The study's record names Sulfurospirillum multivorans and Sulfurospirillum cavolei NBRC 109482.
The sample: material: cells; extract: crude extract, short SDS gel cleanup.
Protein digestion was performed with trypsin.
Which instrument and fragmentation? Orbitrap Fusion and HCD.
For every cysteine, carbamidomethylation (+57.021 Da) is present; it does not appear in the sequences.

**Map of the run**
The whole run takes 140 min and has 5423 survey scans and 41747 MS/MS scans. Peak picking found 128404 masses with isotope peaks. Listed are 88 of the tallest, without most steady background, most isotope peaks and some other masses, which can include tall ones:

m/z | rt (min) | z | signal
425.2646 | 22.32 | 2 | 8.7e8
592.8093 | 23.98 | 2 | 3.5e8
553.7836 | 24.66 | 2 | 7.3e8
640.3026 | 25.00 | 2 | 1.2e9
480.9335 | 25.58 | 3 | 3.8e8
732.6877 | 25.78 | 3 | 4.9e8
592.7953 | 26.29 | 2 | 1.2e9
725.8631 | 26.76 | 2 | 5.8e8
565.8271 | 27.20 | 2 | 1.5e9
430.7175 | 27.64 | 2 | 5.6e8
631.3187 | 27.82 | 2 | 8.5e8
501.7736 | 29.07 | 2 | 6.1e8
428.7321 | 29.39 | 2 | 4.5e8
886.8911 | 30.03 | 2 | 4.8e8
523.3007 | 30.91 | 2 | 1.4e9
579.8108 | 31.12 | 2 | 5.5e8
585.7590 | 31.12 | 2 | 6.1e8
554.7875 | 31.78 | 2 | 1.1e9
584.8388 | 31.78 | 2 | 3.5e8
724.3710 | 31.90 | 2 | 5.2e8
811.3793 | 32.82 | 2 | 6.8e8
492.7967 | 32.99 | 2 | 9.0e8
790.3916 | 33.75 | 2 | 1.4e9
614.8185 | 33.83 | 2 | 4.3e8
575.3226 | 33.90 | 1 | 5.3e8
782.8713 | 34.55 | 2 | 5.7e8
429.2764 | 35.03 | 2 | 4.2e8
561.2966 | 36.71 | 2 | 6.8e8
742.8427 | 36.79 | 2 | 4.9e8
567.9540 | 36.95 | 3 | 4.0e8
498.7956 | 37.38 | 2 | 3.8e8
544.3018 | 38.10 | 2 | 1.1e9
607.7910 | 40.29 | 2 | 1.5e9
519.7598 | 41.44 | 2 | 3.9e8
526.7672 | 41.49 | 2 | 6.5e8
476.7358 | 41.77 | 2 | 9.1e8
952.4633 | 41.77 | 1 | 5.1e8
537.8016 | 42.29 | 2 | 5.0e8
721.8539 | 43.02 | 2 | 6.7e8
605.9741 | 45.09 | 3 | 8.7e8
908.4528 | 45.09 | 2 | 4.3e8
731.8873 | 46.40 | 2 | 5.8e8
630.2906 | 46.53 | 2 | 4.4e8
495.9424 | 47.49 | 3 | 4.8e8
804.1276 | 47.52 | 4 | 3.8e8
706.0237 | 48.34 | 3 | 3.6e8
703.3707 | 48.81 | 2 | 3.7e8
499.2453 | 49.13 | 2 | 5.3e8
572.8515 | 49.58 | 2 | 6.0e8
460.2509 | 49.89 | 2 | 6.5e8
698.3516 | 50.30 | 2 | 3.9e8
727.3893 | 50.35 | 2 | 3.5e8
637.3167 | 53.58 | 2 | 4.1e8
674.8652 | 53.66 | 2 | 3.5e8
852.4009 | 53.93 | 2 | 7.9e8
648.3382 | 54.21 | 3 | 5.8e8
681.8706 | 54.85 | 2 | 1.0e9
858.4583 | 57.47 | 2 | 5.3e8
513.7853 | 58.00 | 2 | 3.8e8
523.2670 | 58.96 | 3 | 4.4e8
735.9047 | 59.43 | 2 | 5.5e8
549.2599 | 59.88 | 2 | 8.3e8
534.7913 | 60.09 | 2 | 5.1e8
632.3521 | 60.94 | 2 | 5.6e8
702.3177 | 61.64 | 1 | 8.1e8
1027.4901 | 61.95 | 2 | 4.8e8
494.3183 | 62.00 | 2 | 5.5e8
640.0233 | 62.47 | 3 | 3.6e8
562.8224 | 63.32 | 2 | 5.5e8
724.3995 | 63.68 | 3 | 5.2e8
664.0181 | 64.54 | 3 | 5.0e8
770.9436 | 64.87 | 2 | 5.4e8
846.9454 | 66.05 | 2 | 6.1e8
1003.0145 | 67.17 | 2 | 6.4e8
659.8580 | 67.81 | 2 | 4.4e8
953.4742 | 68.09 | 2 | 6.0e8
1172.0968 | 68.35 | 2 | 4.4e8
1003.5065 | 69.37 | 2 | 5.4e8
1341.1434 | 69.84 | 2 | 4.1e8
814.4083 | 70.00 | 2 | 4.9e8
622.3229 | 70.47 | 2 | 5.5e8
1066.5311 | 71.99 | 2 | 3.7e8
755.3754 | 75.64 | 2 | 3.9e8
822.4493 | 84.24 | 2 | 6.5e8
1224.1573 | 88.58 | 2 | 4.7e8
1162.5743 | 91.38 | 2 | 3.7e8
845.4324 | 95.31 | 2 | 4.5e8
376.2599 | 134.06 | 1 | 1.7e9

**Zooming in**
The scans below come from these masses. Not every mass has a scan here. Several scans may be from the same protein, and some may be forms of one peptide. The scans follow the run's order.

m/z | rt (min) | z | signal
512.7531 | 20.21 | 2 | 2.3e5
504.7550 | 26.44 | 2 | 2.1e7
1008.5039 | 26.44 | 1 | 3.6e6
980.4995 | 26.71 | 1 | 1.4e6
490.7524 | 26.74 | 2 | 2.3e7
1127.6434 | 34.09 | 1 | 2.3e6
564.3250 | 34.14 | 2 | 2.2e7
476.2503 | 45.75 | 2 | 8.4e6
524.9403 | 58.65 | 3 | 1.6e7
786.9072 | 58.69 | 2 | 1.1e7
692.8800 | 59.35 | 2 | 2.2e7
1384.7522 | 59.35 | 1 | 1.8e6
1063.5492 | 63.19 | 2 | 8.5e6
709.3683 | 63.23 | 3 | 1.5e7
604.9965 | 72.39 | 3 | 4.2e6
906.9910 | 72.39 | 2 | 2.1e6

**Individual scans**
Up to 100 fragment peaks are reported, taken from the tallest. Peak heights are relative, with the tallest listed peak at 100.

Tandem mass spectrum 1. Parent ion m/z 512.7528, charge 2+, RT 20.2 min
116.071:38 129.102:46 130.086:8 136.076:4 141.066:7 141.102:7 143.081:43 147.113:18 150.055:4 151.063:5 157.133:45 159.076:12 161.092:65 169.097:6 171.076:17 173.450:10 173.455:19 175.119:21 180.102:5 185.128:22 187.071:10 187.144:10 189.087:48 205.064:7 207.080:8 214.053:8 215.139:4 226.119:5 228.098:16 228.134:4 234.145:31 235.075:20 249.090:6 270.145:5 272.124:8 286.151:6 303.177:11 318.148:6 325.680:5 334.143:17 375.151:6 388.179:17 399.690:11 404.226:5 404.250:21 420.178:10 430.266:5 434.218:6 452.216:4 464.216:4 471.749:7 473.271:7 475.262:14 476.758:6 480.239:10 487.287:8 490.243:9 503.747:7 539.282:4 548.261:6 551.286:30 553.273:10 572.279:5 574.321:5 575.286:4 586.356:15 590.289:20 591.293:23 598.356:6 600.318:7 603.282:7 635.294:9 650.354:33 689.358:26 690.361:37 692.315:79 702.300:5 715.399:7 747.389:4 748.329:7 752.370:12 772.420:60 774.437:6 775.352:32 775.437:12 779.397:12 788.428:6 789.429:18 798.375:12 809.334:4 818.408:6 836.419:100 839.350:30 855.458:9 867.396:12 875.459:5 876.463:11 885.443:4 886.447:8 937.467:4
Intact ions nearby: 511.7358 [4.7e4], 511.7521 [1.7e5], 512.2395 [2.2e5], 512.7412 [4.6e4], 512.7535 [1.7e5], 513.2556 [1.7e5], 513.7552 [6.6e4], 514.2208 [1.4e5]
Proposed sequence: STGEVM(ox)GISK (0.99)
From: Carbamoyl phosphate synthase large chain (carB, A0AA86E1A4)
What each peak is: 836.42 -> y8, 161.09 -> a2, 772.42 -> y8-CH4SO, 189.09 -> b2, 129.10 -> y1-H2O, 650.35 -> y6, 234.15 -> y2, 551.29 -> y5, 404.25 -> y4, 147.11 -> y1, 171.08 -> b2-H2O, 228.10 -> b3-H2O, 586.36 -> y6-CH4SO, 779.40 -> y7, 487.29 -> y5-CH4SO, 130.09 -> y1-NH3, 503.75 -> parent-H2O++, 715.40 -> y7-CH4SO, 318.15 -> M(ox)GI internal, 818.41 -> y8-H2O, 375.15 -> b4, 325.68 -> y6++, 937.47 -> y9
Looks chimeric with: ALM(ox)GSNMQR/2 at m/z 512.24, with 175.12 -> y1, 185.13 -> b2, 303.18 -> y2, 434.22 -> y3, 548.26 -> y4, 635.29 -> y5, 692.32 -> y6, 839.35 -> y7

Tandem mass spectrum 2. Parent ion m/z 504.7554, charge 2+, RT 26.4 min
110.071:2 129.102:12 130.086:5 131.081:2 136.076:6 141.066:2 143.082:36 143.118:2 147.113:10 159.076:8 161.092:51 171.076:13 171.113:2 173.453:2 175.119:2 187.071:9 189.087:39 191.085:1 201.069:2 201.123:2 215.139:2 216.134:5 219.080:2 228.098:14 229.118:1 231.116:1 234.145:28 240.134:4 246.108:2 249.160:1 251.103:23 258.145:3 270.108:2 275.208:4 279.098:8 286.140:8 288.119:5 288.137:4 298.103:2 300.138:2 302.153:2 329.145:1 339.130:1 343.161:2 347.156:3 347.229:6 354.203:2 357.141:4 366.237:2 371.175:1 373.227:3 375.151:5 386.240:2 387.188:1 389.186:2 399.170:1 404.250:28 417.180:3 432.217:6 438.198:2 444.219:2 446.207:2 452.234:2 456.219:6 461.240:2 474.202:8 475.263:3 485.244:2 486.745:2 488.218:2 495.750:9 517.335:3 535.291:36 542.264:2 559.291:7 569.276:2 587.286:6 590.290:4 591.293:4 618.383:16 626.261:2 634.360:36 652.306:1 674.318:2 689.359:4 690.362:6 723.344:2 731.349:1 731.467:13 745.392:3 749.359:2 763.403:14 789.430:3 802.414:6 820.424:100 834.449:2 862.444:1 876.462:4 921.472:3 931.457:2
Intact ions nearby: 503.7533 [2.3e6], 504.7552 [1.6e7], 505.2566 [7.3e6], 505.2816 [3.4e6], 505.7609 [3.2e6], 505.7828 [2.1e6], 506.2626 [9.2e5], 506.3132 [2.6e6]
Against scan 1, this peptide measures about 15.99 Da lighter. The peaks in common include that scan's b2, b4, y1, y2 and y4. Moved by the same mass: scan 1's y5 to 535.29, y6 to 634.36, y7 to 763.40, y8 to 820.42, y9 to 921.47.
Proposed sequence: STGEVMGISK (0.99)
From: Carbamoyl phosphate synthase large chain (carB, A0AA86E1A4)
What each peak is: 820.42 -> y8, 161.09 -> a2, 189.09 -> b2, 535.29 -> y5, 634.36 -> y6, 234.15 -> y2, 404.25 -> y4, 763.40 -> y7, 228.10 -> b3-H2O, 171.08 -> b2-H2O, 129.10 -> y1-H2O, 147.11 -> y1, 187.07 -> GE internal, 495.75 -> parent-H2O++, 286.14 -> GEV internal, 159.08 -> TG internal, 347.23 -> y3, 802.41 -> y8-H2O, 375.15 -> b4, 216.13 -> y2-H2O, 288.12 -> TGE internal, 130.09 -> y1-NH3, 357.14 -> b4-H2O, 288.14 -> VMG internal, 240.13 -> GIS-H2O internal, 921.47 -> y9, 258.15 -> GIS internal, 745.39 -> y7-H2O, 347.16 -> a4, 417.18 -> GEVM internal, 246.11 -> b3, 389.19 -> MGIS internal, 386.24 -> y4-H2O, 141.07 -> TG-H2O internal, 452.23 -> y9-H2O++, 171.11 -> GI internal, 143.12 -> GI-CO internal, 201.12 -> IS internal, 461.24 -> y9++, 270.11 -> TGE-H2O internal, 302.15 -> MGI internal, 131.08 -> TG-CO internal, 231.12 -> VM internal, 387.19 -> TGEV internal, 229.12 -> EV internal

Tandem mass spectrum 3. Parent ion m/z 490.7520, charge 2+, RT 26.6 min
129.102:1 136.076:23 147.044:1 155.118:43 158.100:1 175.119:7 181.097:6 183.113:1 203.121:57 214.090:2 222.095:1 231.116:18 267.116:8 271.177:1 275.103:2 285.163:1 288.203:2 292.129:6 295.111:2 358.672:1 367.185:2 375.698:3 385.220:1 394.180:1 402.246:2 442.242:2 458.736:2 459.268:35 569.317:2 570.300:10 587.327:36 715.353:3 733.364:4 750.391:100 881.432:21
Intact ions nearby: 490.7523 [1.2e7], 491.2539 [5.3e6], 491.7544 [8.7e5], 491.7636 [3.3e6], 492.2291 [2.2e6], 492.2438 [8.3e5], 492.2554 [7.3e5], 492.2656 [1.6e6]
Proposed sequence: VMYQGNLR (0.99)
From: Carbamoyl phosphate synthase large chain (carB, A0AA86E1A4)
What each peak is: 750.39 -> y6, 203.12 -> a2, 587.33 -> y5, 459.27 -> y4, 136.08 -> Imm-Y, 881.43 -> y7, 231.12 -> b2, 570.30 -> y5-NH3, 267.12 -> MY-CO internal, 175.12 -> y1, 292.13 -> YQ internal, 733.36 -> y6-NH3, 375.70 -> y6++, 442.24 -> y4-NH3, 367.19 -> y6-NH3++, 295.11 -> MY internal, 288.20 -> y2, 402.25 -> y3, 385.22 -> y3-NH3, 271.18 -> y2-NH3, 394.18 -> b3

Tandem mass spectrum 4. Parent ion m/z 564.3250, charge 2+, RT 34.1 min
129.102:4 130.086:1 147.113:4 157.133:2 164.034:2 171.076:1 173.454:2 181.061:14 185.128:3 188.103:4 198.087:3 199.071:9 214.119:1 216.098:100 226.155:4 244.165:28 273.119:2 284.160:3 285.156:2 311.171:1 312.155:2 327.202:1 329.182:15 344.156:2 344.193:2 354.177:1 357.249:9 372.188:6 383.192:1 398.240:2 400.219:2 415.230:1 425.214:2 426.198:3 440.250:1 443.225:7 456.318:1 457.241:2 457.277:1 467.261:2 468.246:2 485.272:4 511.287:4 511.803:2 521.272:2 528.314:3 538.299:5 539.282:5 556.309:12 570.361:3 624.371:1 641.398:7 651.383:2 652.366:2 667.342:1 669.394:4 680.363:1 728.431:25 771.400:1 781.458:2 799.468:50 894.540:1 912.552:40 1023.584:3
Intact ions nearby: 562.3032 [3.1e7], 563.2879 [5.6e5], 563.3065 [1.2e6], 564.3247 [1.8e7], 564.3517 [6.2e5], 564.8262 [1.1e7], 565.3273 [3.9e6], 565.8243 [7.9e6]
Proposed sequence: SQIASANVLPK (0.99)
From: Carbamoyl phosphate synthase large chain (carB, A0AA86E1A4)
What each peak is: 216.10 -> b2, 799.47 -> y8, 912.55 -> y9, 244.17 -> y2, 728.43 -> y7, 329.18 -> b3, 357.25 -> y3, 199.07 -> b2-NH3, 641.40 -> y6, 372.19 -> SANV internal, 129.10 -> y1-H2O, 226.16 -> y2-H2O, 188.10 -> a2, 147.11 -> y1, 570.36 -> y5, 1023.58 -> y10-NH3, 198.09 -> b2-H2O, 185.13 -> IA internal, 312.16 -> b3-NH3, 285.16 -> ANV internal, 511.80 -> y10-H2O++, 400.22 -> b4, 273.12 -> SAN internal, 157.13 -> IA-CO internal, 344.16 -> ASAN internal, 398.24 -> ANVL internal, 781.46 -> y8-H2O, 383.19 -> b4-NH3, 771.40 -> b8, 456.32 -> y4, 624.37 -> y6-NH3, 327.20 -> NVL internal, 214.12 -> NV internal, 894.54 -> y9-H2O, 130.09 -> y1-NH3, 311.17 -> b3-H2O

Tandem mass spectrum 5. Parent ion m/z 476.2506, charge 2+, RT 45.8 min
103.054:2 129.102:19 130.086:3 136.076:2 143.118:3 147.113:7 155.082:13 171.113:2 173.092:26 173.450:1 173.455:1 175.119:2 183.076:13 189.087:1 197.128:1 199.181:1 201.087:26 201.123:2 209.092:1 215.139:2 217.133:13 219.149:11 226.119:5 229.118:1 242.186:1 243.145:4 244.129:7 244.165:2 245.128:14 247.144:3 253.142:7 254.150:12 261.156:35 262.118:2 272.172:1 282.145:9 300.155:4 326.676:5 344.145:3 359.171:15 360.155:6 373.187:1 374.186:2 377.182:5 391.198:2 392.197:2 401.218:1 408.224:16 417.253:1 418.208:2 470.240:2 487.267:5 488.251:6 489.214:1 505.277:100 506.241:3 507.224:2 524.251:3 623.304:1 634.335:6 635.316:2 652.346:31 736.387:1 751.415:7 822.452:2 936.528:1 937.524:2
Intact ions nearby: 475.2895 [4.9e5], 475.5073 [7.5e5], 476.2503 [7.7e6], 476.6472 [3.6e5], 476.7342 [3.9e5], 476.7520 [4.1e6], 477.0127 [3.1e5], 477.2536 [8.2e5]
Proposed sequence: EAVFPFNK (0.99)
From: Carbamoyl phosphate synthase large chain (carB, A0AA86E1A4)
What each peak is: 505.28 -> y4, 261.16 -> y2, 652.35 -> y5, 201.09 -> b2, 173.09 -> a2, 129.10 -> y1-H2O, 408.22 -> y3, 359.17 -> PFN internal, 245.13 -> FP internal, 217.13 -> FP-CO internal, 183.08 -> b2-H2O, 219.15 -> VF-CO internal, 282.15 -> b3-H2O, 751.42 -> y6, 253.14 -> y4++, 147.11 -> y1, 244.13 -> y2-NH3, 488.25 -> y4-NH3, 487.27 -> y4-H2O, 326.68 -> y5++, 300.16 -> b3, 243.15 -> y2-H2O, 130.09 -> y1-NH3, 247.14 -> VF internal, 143.12 -> AV-CO internal, 506.24 -> FPFN internal, 635.32 -> y5-NH3, 392.20 -> FPF internal, 822.45 -> y7, 391.20 -> y3-NH3, 171.11 -> AV internal, 262.12 -> FN internal

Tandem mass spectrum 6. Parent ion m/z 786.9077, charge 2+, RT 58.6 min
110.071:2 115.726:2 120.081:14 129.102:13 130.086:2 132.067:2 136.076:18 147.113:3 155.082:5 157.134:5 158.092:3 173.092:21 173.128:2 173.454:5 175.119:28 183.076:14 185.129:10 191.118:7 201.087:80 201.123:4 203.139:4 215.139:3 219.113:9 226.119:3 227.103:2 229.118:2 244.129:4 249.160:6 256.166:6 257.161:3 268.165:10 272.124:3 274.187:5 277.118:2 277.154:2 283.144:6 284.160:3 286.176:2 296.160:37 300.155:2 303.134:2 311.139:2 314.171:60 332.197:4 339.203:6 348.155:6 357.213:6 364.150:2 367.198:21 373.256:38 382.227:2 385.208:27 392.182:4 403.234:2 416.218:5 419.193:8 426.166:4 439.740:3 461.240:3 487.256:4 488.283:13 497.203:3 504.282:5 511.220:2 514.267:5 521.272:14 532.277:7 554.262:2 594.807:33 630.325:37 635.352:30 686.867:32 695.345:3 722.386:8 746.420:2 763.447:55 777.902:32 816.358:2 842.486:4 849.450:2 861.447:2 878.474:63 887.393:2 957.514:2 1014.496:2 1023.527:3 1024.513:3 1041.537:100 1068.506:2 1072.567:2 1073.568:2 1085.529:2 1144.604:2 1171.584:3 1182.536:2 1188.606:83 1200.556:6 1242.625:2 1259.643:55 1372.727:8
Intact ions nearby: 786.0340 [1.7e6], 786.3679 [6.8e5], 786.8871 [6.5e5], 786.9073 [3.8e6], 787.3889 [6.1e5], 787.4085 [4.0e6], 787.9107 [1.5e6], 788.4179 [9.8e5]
Proposed sequence: EALAFYDKFDVVR (0.99)
From: Carbamoyl phosphate synthase large chain (carB, A0AA86E1A4)
What each peak is: 1041.54 -> y8, 1188.61 -> y9, 201.09 -> b2, 878.47 -> y7, 314.17 -> b3, 763.45 -> y6, 1259.64 -> y10, 373.26 -> y3, 630.33 -> y10++, 296.16 -> b3-H2O, 594.81 -> y9++, 686.87 -> y11++, 777.90 -> parent-H2O++, 635.35 -> y5, 175.12 -> y1, 385.21 -> b4, 173.09 -> a2, 367.20 -> b4-H2O, 136.08 -> Imm-Y, 521.27 -> y8++, 183.08 -> b2-H2O, 120.08 -> Imm-F, 488.28 -> y4, 185.13 -> AL internal, 219.11 -> AF internal, 722.39 -> y12++, 1372.73 -> y11, 191.12 -> AF-CO internal, 532.28 -> b5, 283.14 -> FY-CO internal, 357.21 -> a4, 256.17 -> ALA internal, 1200.56 -> b10, 274.19 -> y2, 504.28 -> a5, 157.13 -> AL-CO internal, 514.27 -> b5-H2O, 426.17 -> FYD internal, 332.20 -> LAF internal, 244.13 -> DK internal, 439.74 -> y7++, 695.35 -> b6, 1024.51 -> y8-NH3, 1171.58 -> y9-NH3, 158.09 -> y1-NH3, 497.20 -> AFYD internal, 257.16 -> y2-NH3, 461.24 -> FDVV internal, 1023.53 -> y8-H2O, 1085.53 -> b9, 861.45 -> y7-NH3, 1068.51 -> b9-NH3, 554.26 -> FYDK internal, 286.18 -> a3, 311.14 -> FY internal, 403.23 -> ALAF internal, 382.23 -> y6++, 746.42 -> y6-NH3, 1242.63 -> y10-NH3

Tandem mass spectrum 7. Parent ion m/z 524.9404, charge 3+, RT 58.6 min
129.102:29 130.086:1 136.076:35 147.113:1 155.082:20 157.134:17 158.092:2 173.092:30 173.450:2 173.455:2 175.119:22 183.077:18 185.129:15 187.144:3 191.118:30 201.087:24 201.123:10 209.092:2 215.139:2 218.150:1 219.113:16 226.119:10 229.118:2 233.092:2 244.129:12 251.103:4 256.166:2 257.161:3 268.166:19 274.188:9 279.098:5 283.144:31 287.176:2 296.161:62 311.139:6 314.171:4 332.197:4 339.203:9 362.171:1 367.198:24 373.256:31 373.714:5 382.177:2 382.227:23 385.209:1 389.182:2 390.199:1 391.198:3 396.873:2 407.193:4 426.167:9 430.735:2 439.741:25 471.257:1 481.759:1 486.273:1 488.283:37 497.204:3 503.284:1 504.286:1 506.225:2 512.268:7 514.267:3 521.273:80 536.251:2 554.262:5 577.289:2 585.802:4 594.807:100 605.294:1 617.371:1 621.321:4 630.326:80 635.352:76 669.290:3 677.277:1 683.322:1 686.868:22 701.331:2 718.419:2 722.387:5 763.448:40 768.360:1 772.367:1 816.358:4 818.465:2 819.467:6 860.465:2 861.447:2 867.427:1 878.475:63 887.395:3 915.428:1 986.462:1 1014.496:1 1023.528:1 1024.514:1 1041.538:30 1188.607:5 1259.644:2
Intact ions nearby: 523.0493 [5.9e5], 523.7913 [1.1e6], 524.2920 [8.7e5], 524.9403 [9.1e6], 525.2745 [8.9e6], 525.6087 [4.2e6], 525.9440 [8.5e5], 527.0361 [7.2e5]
The same neutral mass as scan 6, at another charge and at about the same time. The peaks in common include scan 6's y8, y8++, y9, y9++, y10, y10++, y11++ and y12++.
Proposed sequence: EALAFYDKFDVVR (0.99)
From: Carbamoyl phosphate synthase large chain (carB, A0AA86E1A4)
What each peak is: 594.81 -> y9++, 521.27 -> y8++, 630.33 -> y10++, 635.35 -> y5, 878.48 -> y7, 296.16 -> b3-H2O, 763.45 -> y6, 488.28 -> y4, 136.08 -> Imm-Y, 283.14 -> FY-CO internal, 373.26 -> y3, 191.12 -> AF-CO internal, 1041.54 -> y8, 173.09 -> a2, 439.74 -> y7++, 367.20 -> b4-H2O, 201.09 -> b2, 382.23 -> y6++, 175.12 -> y1, 686.87 -> y11++, 183.08 -> b2-H2O, 157.13 -> AL-CO internal, 219.11 -> AF internal, 185.13 -> AL internal, 244.13 -> DK internal, 274.19 -> y2, 426.17 -> FYD internal, 512.27 -> y8-H2O++, 311.14 -> FY internal, 1188.61 -> y9, 279.10 -> YD internal, 554.26 -> FYDK internal, 722.39 -> y12++, 373.71 -> y6-NH3++, 314.17 -> b3, 407.19 -> YDK internal, 585.80 -> y9-H2O++, 332.20 -> LAF internal, 251.10 -> YD-CO internal, 621.32 -> y10-H2O++, 497.20 -> AFYD internal, 514.27 -> b5-H2O, 391.20 -> DKF internal, 257.16 -> y2-NH3, 861.45 -> y7-NH3, 256.17 -> ALA internal, 382.18 -> AFY internal, 430.74 -> y7-H2O++, 1259.64 -> y10, 158.09 -> y1-NH3, 860.47 -> y7-H2O, 506.23 -> DKFD internal, 1023.53 -> y8-H2O, 362.17 -> FDV internal, 1024.51 -> y8-NH3, 471.26 -> y4-NH3, 385.21 -> b4

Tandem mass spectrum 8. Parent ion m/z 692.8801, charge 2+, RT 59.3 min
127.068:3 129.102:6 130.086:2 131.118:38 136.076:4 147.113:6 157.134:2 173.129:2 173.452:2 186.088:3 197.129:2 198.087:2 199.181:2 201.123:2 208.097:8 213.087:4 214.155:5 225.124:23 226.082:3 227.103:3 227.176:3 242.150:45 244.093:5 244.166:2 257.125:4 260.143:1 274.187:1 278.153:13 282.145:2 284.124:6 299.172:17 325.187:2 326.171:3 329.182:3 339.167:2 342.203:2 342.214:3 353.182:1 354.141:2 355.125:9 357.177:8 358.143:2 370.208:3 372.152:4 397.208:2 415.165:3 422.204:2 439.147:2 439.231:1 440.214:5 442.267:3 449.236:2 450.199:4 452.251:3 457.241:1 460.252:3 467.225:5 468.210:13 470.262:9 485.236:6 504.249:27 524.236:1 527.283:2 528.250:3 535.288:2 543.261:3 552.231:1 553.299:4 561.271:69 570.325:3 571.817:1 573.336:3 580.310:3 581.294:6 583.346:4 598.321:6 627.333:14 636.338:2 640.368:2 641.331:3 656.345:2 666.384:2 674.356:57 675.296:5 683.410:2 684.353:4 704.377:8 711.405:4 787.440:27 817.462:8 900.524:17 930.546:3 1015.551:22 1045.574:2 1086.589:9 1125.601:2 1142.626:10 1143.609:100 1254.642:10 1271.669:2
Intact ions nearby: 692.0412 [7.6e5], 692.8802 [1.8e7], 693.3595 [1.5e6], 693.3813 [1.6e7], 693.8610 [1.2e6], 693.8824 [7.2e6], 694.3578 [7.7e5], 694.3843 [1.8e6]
Proposed sequence: LQGADLILGPEMK (0.99)
From: Carbamoyl phosphate synthase large chain (carB, A0AA86E1A4)
What each peak is: 1143.61 -> y11, 561.27 -> y5, 674.36 -> y6, 242.15 -> b2, 787.44 -> y7, 504.25 -> y4, 225.12 -> b2-NH3, 1015.55 -> y9, 900.52 -> y8, 299.17 -> b3, 627.33 -> y12-H2O++, 278.15 -> y2, 468.21 -> b5-NH3, 1254.64 -> y12-NH3, 1086.59 -> y10, 357.18 -> GADL internal, 581.29 -> b6-NH3, 485.24 -> b5, 147.11 -> y1, 598.32 -> b6, 129.10 -> y1-H2O, 284.12 -> GPE internal, 244.09 -> GAD internal, 214.16 -> a2, 467.23 -> b5-H2O, 711.41 -> b7, 372.15 -> QGAD internal, 257.13 -> QGA internal, 186.09 -> QG internal, 570.33 -> a6, 370.21 -> b4, 543.26 -> y5-H2O, 580.31 -> b6-H2O, 342.21 -> a4, 227.18 -> LI internal, 415.17 -> GPEM internal, 227.10 -> PE internal, 535.29 -> y10-NH3++, 397.21 -> LGPE internal, 342.20 -> DLI internal, 130.09 -> y1-NH3, 358.14 -> PEM internal, 199.18 -> LI-CO internal, 656.35 -> y6-H2O, 282.15 -> b3-NH3, 683.41 -> a7, 636.34 -> y12++, 1125.60 -> y11-H2O, 1271.67 -> y12, 353.18 -> b4-NH3, 457.24 -> a5, 260.14 -> y2-H2O

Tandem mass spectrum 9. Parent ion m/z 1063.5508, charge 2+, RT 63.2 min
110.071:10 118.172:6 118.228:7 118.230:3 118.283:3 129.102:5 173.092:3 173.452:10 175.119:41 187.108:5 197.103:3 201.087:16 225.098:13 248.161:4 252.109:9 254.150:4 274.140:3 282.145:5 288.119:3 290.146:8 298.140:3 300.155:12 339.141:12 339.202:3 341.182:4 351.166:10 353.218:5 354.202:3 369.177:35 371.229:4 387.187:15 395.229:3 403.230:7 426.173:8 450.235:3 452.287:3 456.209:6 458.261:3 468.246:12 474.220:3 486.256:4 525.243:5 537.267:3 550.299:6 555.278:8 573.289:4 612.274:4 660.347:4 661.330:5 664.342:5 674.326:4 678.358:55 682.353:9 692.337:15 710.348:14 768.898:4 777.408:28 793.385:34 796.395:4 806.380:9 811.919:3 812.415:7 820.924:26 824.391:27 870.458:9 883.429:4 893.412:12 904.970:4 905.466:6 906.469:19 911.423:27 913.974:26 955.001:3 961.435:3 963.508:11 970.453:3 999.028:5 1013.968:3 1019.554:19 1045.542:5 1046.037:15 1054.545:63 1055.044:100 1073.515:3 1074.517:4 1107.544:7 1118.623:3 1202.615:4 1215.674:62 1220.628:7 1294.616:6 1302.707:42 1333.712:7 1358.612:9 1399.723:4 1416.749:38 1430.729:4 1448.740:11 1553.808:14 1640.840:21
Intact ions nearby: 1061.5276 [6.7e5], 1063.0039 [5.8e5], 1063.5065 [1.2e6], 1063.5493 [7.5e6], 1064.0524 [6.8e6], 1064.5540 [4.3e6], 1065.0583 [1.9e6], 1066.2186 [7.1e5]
Proposed sequence: EAVSVSHNSPVLIDQFLDR (0.99)
From: Carbamoyl phosphate synthase large chain (carB, A0AA86E1A4)
What each peak is: 1055.04 -> parent-NH3++, 1054.55 -> parent-H2O++, 1215.67 -> y10, 678.36 -> y5, 1302.71 -> y11, 175.12 -> y1, 1416.75 -> y12, 369.18 -> b4-H2O, 793.39 -> y6, 777.41 -> y13++, 824.39 -> b8, 911.42 -> b9, 820.92 -> y14++, 913.97 -> y16++, 1640.84 -> y14, 906.47 -> y7, 1019.55 -> y8, 201.09 -> b2, 692.34 -> b7-H2O, 387.19 -> b4, 1553.81 -> y13, 710.35 -> b7, 225.10 -> SH internal, 893.41 -> b9-H2O, 468.25 -> b5-H2O, 300.16 -> b3, 339.14 -> SHN internal, 963.51 -> y17++, 1448.74 -> b14, 110.07 -> Imm-H, 806.38 -> b8-H2O, 682.35 -> a7, 870.46 -> y15++, 252.11 -> HN internal, 426.17 -> SHNS internal, 555.28 -> b6-H2O, 290.15 -> y2, 1333.71 -> b13, 1220.63 -> b12, 812.42 -> y14-NH3++, 403.23 -> y3, 1107.54 -> b11, 550.30 -> y4, 905.47 -> y16-NH3++, 282.15 -> b3-H2O, 999.03 -> y18++, 661.33 -> y5-NH3, 1202.62 -> b12-H2O, 768.90 -> y13-NH3++, 1399.72 -> y12-NH3, 573.29 -> b6, 486.26 -> b5, 796.40 -> a8, 883.43 -> a9, 660.35 -> y5-H2O, 904.97 -> y16-H2O++, 1430.73 -> b14-H2O, 1118.62 -> y9, 458.26 -> a5, 173.09 -> a2, 197.10 -> SH-CO internal, 955.00 -> y17-NH3++, 811.92 -> y14-H2O++, 274.14 -> SVS internal
Looks chimeric with: VSTADTDAYKIEASYDFTK/2 at m/z 1063.00, with 187.11 -> b2, 248.16 -> y2, 395.23 -> y3, 474.22 -> b5, 1073.52 -> y9, 1294.62 -> b12

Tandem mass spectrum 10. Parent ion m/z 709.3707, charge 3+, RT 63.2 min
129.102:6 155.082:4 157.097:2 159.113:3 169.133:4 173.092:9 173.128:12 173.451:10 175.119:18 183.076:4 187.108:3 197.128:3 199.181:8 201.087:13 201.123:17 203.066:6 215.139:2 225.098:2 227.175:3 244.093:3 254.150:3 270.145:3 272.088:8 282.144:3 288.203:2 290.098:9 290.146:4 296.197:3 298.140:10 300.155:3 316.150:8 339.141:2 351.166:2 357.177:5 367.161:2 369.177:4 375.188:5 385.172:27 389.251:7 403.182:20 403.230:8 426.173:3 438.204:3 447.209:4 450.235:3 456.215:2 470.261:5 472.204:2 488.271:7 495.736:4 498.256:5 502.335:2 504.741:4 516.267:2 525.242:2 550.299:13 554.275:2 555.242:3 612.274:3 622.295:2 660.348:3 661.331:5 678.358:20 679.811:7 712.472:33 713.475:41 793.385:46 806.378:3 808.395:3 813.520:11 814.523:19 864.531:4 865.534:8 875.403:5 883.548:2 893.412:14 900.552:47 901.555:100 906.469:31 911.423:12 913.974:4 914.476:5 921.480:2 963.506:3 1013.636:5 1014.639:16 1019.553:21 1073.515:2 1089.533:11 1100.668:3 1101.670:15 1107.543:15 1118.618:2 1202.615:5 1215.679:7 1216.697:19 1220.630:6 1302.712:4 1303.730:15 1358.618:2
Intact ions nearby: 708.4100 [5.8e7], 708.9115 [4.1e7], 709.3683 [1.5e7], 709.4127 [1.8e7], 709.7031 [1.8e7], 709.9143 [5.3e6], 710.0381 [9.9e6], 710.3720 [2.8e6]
Same neutral mass as scan 9, in a different charge state and at about the same time. Recurring here: scan 9's y6, y7, y8, y9, y10, y11, y16++ and y17++.
Proposed sequence: EAVSVSHNSPVLIDQFLDR (0.99)
From: Carbamoyl phosphate synthase large chain (carB, A0AA86E1A4)
What each peak is: 793.39 -> y6, 906.47 -> y7, 1019.55 -> y8, 678.36 -> y5, 175.12 -> y1, 1107.54 -> b11, 893.41 -> b9-H2O, 201.09 -> b2, 550.30 -> y4, 911.42 -> b9, 1089.53 -> b11-H2O, 173.09 -> a2, 403.23 -> y3, 1215.68 -> y10, 1220.63 -> b12, 1202.62 -> b12-H2O, 357.18 -> IDQ internal, 914.48 -> y16++ M+1, 661.33 -> y5-NH3, 470.26 -> LIDQ internal, 290.15 -> y2, 183.08 -> b2-H2O, 504.74 -> b10++, 1302.71 -> y11, 447.21 -> b9-H2O++, 369.18 -> b4-H2O, 495.74 -> b10-H2O++, 913.97 -> y16++, 806.38 -> b8-H2O, 426.17 -> SHNS internal, 660.35 -> y5-H2O, 300.16 -> b3, 282.14 -> b3-H2O, 963.51 -> y17++, 554.28 -> b11++, 456.22 -> b9++, 1118.62 -> y9, 339.14 -> SHN internal
Looks chimeric with: ISDSISTPLLTLR/2 at m/z 708.41, with 201.12 -> b2, 288.20 -> y2, 316.15 -> b3, 389.25 -> y3, 403.18 -> b4, 502.34 -> y4, 516.27 -> b5, 712.47 -> y6, 813.52 -> y7, 900.55 -> y8, 1013.64 -> y9, 1100.67 -> y10

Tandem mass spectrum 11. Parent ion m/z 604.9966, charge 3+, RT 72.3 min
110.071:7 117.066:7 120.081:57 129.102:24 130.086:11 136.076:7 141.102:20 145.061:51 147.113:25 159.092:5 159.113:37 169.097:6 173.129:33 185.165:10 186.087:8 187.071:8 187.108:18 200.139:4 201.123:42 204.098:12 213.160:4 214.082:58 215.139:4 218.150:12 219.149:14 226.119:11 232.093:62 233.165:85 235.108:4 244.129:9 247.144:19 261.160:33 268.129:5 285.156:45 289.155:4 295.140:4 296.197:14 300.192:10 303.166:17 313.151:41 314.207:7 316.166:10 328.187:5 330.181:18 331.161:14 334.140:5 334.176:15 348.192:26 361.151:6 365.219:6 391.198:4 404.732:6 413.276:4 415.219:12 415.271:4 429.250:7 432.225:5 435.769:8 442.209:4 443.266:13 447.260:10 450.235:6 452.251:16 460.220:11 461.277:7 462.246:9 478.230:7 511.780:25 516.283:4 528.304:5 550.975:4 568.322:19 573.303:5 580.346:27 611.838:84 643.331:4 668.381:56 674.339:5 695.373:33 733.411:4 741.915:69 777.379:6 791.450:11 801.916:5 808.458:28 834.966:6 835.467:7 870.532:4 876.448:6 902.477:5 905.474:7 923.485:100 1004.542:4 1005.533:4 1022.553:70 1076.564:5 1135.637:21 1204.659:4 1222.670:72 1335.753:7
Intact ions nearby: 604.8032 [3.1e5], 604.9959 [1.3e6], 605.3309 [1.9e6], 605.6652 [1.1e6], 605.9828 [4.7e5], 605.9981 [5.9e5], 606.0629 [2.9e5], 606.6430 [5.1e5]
Proposed sequence: SGSVFISLVDIDKSFAK (0.99)
From: Carbamoyl phosphate synthase large chain (carB, A0AA86E1A4)
What each peak is: 923.49 -> y8, 233.17 -> FI-CO internal, 611.84 -> y11++, 1222.67 -> y11, 1022.55 -> y9, 741.92 -> y13++, 232.09 -> b3, 214.08 -> b3-H2O, 120.08 -> Imm-F, 668.38 -> y12++, 145.06 -> b2, 201.12 -> y2-NH3, 313.15 -> b4-H2O, 159.11 -> SV-CO internal, 261.16 -> FI internal, 695.37 -> y6, 808.46 -> y7, 580.35 -> y5, 348.19 -> y6++, 511.78 -> y9++, 147.11 -> y1, 129.10 -> y1-H2O, 1135.64 -> y10, 568.32 -> y10++, 247.14 -> VF internal, 187.11 -> SV internal, 303.17 -> a4, 452.25 -> y4, 334.18 -> SVF internal, 296.20 -> ISL-H2O internal, 219.15 -> VF-CO internal, 331.16 -> b4, 204.10 -> a3, 218.15 -> y2, 415.22 -> SLVD internal, 791.45 -> y14++, 460.22 -> b5-H2O, 130.09 -> y1-NH3, 316.17 -> SVF-H2O internal, 185.17 -> LV-CO internal, 300.19 -> SLV internal, 447.26 -> SVFI internal, 462.25 -> y8++, 244.13 -> DK internal, 117.07 -> a2, 1335.75 -> y12, 461.28 -> FISL internal, 835.47 -> y15++ M+1, 314.21 -> ISL internal, 478.23 -> b5, 905.47 -> y8-H2O, 404.73 -> y7++, 169.10 -> SV-H2O internal, 365.22 -> y3, 450.24 -> a5, 834.97 -> y15++, 328.19 -> LVD internal, 573.30 -> b6-H2O, 1004.54 -> y9-H2O, 235.11 -> SF internal, 391.20 -> GSVF internal, 213.16 -> LV internal, 1204.66 -> y11-H2O, 413.28 -> ISLV internal, 1005.53 -> b10, 200.14 -> y2-H2O

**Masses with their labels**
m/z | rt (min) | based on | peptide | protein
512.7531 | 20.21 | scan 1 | STGEVM(ox)GISK | carB
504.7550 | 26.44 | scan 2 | STGEVMGISK | carB
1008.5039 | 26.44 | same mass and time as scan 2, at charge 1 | STGEVMGISK | carB
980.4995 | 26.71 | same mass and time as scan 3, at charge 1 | VMYQGNLR | carB
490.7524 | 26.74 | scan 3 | VMYQGNLR | carB
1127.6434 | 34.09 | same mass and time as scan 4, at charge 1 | SQIASANVLPK | carB
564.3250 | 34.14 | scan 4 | SQIASANVLPK | carB
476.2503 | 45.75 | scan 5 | EAVFPFNK | carB
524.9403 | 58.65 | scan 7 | EALAFYDKFDVVR | carB
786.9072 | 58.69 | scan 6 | EALAFYDKFDVVR | carB
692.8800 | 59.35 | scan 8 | LQGADLILGPEMK | carB
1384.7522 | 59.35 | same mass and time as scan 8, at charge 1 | LQGADLILGPEMK | carB
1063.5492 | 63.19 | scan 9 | EAVSVSHNSPVLIDQFLDR | carB
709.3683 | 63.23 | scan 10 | EAVSVSHNSPVLIDQFLDR | carB
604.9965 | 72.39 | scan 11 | SGSVFISLVDIDKSFAK | carB
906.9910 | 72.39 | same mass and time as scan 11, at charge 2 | SGSVFISLVDIDKSFAK | carB

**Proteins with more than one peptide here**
- Scans 1, 2, 3, 4, 5, 6, 7, 8, 9, 10 and 11: 8 peptides of Carbamoyl phosphate synthase large chain (carB, A0AA86E1A4). These scans cover residues 738-756, 866-886, 904-934 and 943-970 of its 1085 residues.